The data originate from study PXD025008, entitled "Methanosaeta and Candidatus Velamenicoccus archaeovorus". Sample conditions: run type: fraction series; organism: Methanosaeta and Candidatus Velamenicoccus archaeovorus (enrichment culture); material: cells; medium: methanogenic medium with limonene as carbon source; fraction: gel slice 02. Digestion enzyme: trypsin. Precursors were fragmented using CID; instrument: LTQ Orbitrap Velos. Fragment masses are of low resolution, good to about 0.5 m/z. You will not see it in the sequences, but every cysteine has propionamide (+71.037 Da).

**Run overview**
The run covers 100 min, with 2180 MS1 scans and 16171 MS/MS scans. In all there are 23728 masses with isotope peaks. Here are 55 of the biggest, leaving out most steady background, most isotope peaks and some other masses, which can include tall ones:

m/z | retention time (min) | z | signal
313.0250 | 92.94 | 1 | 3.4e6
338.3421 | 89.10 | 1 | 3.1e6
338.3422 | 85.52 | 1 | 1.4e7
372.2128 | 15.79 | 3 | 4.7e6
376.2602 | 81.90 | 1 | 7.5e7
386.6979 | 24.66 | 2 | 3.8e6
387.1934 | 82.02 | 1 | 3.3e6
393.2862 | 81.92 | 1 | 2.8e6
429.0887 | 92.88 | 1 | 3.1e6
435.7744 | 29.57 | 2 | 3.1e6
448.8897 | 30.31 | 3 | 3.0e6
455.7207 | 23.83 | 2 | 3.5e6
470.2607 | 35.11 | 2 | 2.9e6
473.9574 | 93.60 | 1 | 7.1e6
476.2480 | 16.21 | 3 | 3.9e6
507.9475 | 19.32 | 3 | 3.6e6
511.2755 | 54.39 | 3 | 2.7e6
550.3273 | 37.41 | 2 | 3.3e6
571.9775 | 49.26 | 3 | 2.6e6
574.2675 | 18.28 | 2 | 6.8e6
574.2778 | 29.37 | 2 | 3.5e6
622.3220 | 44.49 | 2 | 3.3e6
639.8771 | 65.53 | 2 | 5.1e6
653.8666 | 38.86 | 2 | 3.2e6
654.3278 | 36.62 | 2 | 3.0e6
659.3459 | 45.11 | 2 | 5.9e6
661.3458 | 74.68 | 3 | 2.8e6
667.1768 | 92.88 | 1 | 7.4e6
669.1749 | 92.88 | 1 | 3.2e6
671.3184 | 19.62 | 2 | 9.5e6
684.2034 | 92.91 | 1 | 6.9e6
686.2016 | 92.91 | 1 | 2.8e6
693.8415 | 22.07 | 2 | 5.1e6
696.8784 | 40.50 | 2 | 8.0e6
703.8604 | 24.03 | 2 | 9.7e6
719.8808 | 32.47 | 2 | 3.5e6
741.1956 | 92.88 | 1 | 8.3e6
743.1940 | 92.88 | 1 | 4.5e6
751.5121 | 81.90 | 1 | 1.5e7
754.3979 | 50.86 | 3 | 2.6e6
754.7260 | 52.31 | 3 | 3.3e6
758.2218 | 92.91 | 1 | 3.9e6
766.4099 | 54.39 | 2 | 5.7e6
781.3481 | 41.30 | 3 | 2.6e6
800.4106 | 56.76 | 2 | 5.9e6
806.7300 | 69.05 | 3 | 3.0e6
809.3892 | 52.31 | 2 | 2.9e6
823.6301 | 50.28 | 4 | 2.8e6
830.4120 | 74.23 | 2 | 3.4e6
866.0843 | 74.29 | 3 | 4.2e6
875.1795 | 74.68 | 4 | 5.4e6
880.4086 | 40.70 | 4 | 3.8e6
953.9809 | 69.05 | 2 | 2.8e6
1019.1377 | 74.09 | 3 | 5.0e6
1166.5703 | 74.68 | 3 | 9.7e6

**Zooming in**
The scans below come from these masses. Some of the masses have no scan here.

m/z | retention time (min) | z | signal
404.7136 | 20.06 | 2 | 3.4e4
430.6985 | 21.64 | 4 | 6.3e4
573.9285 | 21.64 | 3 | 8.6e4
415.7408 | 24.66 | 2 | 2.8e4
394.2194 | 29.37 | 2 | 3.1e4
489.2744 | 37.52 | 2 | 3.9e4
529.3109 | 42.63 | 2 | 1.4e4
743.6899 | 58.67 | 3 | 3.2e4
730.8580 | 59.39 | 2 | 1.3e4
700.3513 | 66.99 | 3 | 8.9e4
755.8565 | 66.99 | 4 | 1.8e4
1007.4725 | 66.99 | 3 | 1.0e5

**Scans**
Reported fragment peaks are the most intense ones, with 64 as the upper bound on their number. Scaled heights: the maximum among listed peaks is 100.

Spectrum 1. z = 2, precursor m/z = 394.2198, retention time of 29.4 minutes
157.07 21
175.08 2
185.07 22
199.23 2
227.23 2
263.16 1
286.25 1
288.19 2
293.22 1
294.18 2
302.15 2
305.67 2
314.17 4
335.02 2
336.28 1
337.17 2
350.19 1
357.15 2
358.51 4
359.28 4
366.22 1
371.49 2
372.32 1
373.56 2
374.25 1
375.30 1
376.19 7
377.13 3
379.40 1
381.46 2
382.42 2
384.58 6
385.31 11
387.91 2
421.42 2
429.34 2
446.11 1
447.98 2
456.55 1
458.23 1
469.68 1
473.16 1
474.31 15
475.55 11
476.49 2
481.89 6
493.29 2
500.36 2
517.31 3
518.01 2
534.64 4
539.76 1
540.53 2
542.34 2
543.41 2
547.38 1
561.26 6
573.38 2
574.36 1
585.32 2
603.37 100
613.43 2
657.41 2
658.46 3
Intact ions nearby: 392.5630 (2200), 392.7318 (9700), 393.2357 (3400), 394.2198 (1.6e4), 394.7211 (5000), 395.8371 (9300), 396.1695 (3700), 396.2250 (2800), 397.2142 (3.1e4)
Proposed sequence: AIEDALR
Match confidence: secure
Competing matches: none close
Fragment assignments:
175.08: y1
288.19: y2
359.28: y3
474.31: y4
603.37: y5
302.15: y5++
185.07: b2
314.17: b3
429.34: b4
157.07: a2 or y1-H2O
385.31: parent-H2O++

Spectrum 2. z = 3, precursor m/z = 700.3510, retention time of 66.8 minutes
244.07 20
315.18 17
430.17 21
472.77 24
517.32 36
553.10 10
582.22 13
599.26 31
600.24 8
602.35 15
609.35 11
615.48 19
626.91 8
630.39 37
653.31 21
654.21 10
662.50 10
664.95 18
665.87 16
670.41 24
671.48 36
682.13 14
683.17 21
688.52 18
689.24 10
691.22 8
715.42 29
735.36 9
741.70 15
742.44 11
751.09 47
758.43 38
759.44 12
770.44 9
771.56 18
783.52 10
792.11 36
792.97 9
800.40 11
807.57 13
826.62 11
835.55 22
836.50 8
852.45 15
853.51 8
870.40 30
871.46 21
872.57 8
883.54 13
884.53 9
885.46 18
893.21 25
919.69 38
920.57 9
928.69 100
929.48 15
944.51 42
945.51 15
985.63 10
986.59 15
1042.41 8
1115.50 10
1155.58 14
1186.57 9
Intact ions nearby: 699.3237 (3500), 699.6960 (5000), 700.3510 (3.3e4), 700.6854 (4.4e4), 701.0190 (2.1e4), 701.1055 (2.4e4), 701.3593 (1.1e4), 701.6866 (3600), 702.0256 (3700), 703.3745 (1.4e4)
Proposed sequence: unidentified

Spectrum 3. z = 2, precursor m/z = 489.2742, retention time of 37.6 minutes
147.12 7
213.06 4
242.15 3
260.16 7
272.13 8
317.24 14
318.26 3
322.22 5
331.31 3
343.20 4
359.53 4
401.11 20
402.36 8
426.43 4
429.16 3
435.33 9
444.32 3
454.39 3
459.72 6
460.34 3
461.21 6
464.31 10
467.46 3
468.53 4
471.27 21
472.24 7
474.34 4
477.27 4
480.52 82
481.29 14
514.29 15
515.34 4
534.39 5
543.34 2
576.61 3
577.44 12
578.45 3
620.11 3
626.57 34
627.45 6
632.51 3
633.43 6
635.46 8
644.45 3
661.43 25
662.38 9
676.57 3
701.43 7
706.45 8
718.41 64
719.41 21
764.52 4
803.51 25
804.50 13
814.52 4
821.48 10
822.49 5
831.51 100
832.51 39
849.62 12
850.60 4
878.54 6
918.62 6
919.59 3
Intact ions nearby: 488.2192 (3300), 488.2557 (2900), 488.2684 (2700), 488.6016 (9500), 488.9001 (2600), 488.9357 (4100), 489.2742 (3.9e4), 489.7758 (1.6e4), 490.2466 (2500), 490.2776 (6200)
Proposed sequence: RDELFGLK
Match confidence: secure
Competing matches: none close
Fragment assignments:
147.12: y1
260.16: y2
317.24: y3
464.31: y4
577.44: y5
706.45: y6
821.48: y7
272.13: b2
401.11: b3
514.29: b4
661.43: b5
718.41: b6
831.51: b7
701.43: b6-NH3
814.52: b7-NH3
803.51: a7 or y7-H2O
480.52: parent-H2O++
515.34: b4 13C
578.45: y5 13C
662.38: b5 13C
719.41: b6 13C
822.49: y7 13C
832.51: b7 13C

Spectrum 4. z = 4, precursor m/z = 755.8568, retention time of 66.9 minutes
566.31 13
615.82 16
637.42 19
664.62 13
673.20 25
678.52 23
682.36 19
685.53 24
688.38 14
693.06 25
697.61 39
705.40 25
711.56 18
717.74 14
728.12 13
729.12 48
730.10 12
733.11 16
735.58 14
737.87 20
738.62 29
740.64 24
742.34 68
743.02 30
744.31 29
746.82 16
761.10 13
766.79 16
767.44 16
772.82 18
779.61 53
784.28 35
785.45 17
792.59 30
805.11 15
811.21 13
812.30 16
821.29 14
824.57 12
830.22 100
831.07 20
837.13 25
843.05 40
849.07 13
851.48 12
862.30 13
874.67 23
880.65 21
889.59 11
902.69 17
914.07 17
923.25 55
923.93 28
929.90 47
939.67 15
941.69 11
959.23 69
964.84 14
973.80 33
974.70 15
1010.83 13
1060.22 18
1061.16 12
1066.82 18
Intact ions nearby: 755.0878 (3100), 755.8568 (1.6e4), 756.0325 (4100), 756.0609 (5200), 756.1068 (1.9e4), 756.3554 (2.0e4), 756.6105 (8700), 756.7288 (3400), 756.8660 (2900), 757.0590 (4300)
Proposed sequence: TDFINNPSWTWTTTEQDIGSHTIEAR
Match confidence: probable
Competing matches: none close
Fragment assignments:
729.12: y13++
779.61: y14++
830.22: y15++
923.25: y16++
705.40: b6
784.28: b7-H2O
973.80: y17++ or y25+++
785.45: b7-H2O 13C

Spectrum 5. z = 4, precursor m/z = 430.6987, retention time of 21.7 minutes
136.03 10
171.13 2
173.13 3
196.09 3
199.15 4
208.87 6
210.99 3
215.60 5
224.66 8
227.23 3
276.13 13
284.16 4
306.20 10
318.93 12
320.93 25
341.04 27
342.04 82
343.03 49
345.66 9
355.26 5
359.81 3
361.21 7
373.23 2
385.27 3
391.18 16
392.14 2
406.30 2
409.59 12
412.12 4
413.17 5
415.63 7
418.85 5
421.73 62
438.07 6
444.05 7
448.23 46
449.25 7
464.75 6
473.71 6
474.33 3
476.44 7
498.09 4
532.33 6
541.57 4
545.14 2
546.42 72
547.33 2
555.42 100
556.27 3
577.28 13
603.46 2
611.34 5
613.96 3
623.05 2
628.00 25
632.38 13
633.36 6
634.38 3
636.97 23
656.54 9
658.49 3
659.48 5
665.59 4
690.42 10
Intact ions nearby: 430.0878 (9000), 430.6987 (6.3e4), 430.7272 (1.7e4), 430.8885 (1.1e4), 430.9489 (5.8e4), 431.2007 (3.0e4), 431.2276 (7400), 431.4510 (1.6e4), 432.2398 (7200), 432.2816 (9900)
Proposed sequence: EVSGHHVEAYYGDTR
Match confidence: secure
Competing matches: none close
Fragment assignments:
276.13: y2
391.18: y3
448.23: y4
611.34: y5
306.20: y5++
555.42: b10++
636.97: b11++
546.42: b10-H2O++
628.00: b11-H2O++
656.54: b12-H2O++
136.03: Y immonium
392.14: y3 13C
449.25: y4 13C

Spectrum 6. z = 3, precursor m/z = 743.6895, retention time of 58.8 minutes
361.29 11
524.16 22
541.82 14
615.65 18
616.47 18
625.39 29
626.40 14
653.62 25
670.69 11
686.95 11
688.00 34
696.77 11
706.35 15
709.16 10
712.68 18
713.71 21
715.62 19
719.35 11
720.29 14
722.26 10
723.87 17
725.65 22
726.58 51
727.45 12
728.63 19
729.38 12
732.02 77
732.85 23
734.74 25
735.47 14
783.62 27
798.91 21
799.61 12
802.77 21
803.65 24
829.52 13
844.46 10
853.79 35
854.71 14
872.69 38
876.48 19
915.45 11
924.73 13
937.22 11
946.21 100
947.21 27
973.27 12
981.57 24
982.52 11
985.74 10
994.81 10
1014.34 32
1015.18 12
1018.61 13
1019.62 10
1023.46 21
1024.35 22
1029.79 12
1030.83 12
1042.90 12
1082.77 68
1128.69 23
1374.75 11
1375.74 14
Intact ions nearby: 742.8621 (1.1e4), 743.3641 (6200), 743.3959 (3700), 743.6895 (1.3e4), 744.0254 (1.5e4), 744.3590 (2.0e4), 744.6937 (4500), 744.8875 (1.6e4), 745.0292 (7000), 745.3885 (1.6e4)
Proposed sequence: ALSGSEAM(ox)IAATEGSVITDDFK
Match confidence: probable
Competing matches: none close
Fragment assignments:
524.16: y4
625.39: y5
981.57: y9
1023.46: y20++
876.48: b9
1018.61: b11
653.62: b14++
696.77: b15++
802.77: b17++
853.79: b18++
688.00: b15-H2O++
626.40: y5 13C
982.52: y9 13C
1019.62: b11 13C

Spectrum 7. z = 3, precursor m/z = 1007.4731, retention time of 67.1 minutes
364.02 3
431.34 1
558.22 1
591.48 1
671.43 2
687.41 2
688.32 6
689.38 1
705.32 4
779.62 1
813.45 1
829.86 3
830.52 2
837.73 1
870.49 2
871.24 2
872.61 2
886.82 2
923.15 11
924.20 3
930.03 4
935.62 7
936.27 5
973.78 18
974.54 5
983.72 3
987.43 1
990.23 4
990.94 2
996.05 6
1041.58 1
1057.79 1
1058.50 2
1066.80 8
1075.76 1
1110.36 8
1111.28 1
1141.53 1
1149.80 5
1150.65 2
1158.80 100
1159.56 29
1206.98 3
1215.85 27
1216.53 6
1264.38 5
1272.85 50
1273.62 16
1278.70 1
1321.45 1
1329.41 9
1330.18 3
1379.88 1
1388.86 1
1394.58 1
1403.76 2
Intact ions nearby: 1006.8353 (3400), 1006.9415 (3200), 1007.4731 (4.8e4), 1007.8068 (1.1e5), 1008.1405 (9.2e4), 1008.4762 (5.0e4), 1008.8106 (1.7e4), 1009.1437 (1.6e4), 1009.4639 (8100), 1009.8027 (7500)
The same neutral mass as scan 4, in a different charge state and at about the same time. The peaks in common include scan 4's b6, y15++ and y16++.
Proposed sequence: TDFINNPSWTWTTTEQDIGSHTIEAR
Match confidence: secure
Competing matches: none close
Fragment assignments:
983.72: y9
829.86: y15++
923.15: y16++
973.78: y17++
1066.80: y18++
1110.36: y19++
1158.80: y20++
1215.85: y21++
1272.85: y22++
1329.41: y23++
935.62: y24+++
705.32: b6
1216.53: b21++
688.32: b6-NH3
689.38: b6-NH3 13C

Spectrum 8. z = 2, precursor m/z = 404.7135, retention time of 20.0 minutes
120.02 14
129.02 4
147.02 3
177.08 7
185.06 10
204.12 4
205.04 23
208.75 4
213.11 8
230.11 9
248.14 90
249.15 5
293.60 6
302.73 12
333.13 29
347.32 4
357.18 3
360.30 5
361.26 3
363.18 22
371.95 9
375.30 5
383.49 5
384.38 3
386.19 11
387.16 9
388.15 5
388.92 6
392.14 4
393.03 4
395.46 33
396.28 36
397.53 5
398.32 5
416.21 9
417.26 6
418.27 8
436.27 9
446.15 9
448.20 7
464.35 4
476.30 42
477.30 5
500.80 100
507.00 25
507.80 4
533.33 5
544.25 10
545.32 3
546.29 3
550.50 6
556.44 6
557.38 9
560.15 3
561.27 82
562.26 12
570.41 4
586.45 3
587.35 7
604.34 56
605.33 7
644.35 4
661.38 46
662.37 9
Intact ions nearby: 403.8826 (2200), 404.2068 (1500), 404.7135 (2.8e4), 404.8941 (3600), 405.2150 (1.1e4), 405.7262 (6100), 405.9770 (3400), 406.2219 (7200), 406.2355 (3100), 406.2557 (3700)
Proposed sequence: FGQIDTK
Match confidence: secure
Competing matches: none close
Fragment assignments:
147.02: y1
248.14: y2
363.18: y3
476.30: y4
604.34: y5
302.73: y5++
661.38: y6
205.04: b2
333.13: b3
446.15: b4
561.27: b5
662.37: b6
230.11: y2-H2O
587.35: y5-NH3
544.25: b5-NH3
177.08: a2
418.27: a4
395.46: parent-H2O++
477.30: y4 13C
545.32: b5-NH3 13C
562.26: b5 13C
605.33: y5 13C

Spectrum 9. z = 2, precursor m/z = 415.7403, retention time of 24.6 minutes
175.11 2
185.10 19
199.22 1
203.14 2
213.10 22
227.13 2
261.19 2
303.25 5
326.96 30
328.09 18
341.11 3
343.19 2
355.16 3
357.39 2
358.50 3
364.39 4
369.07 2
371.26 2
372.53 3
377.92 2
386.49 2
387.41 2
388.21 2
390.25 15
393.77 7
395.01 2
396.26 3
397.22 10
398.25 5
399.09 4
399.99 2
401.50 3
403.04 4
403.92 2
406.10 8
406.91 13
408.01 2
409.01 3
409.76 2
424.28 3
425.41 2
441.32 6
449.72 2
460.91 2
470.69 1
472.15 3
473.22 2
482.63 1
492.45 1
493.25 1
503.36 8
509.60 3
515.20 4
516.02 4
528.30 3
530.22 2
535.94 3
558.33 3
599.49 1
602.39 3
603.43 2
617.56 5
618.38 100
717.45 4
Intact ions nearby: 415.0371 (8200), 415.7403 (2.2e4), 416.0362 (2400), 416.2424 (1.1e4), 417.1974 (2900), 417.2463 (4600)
Proposed sequence: IVDISAGR
Match confidence: secure
Competing matches: none close
Fragment assignments:
303.25: y3
390.25: y4
503.36: y5
618.38: y6
717.45: y7
213.10: b2
441.32: b4
528.30: b5
185.10: a2
406.91: parent-H2O++

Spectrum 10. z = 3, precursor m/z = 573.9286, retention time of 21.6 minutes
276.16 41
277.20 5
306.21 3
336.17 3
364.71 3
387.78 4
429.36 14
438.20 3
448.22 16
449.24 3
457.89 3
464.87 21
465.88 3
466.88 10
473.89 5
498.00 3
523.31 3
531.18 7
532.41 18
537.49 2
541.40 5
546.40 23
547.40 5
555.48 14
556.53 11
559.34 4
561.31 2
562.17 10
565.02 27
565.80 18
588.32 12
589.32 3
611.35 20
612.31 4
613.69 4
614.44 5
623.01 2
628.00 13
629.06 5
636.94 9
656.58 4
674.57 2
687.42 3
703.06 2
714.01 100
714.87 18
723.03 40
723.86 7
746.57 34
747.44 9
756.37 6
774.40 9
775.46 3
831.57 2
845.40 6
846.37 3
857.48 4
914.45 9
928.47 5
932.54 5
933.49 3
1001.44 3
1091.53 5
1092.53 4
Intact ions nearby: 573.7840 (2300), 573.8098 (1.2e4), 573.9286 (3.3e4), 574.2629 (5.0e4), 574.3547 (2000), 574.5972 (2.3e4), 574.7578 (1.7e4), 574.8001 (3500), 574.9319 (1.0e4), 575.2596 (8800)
The same neutral mass as scan 5, at another charge and at about the same time. The peaks in common include scan 5's b10++, b11++, y2, y4, y5 and y5++.
Proposed sequence: EVSGHHVEAYYGDTR
Match confidence: secure
Competing matches: none close
Fragment assignments:
276.16: y2
448.22: y4
611.35: y5
306.21: y5++
774.40: y6
845.40: y7
537.49: y9++
674.57: y11++
703.06: y12++
746.57: y13++
473.89: b9++
555.48: b10++
636.94: b11++
723.03: b13++
756.37: y6-H2O
857.48: b8-H2O
429.36: b8-H2O++
928.47: b9-H2O
464.87: b9-H2O++
1091.53: b10-H2O
546.40: b10-H2O++
628.00: b11-H2O++
714.01: b13-H2O++
449.24: y4 13C
612.31: y5 13C
775.46: y6 13C
846.37: y7 13C
1092.53: b10-H2O 13C

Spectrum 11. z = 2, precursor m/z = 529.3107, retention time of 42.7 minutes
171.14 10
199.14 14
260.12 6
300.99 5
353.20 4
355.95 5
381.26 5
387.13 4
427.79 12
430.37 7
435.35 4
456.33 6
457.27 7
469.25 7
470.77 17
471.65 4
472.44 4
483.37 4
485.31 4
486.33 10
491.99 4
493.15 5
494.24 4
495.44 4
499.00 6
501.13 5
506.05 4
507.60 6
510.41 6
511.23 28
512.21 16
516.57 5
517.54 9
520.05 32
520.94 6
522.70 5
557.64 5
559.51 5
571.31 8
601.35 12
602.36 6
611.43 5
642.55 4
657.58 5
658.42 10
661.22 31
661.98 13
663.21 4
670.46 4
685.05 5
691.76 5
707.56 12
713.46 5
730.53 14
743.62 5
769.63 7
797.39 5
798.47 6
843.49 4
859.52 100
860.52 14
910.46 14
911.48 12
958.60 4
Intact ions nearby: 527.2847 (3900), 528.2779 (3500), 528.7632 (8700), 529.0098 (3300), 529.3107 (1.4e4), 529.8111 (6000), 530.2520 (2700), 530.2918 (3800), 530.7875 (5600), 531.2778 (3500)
Proposed sequence: VVEEDLILK
Match confidence: secure
Competing matches: none close
Fragment assignments:
260.12: y2
486.33: y4
601.35: y5
730.53: y6
859.52: y7
958.60: y8
199.14: b2
457.27: b4
798.47: b7
713.46: y6-NH3
470.77: y8-H2O++
171.14: a2
520.05: parent-H2O++
602.36: y5 13C
860.52: y7 13C

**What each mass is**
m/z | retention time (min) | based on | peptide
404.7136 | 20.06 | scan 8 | FGQIDTK
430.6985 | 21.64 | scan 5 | EVSGHHVEAYYGDTR
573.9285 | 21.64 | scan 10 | EVSGHHVEAYYGDTR
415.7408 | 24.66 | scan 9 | IVDISAGR
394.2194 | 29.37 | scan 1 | AIEDALR
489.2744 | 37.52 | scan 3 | RDELFGLK
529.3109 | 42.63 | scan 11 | VVEEDLILK
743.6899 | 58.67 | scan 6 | ALSGSEAM(ox)IAATEGSVITDDFK
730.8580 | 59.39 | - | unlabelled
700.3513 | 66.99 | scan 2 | unlabelled
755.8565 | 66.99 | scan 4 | TDFINNPSWTWTTTEQDIGSHTIEAR
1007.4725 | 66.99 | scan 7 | TDFINNPSWTWTTTEQDIGSHTIEAR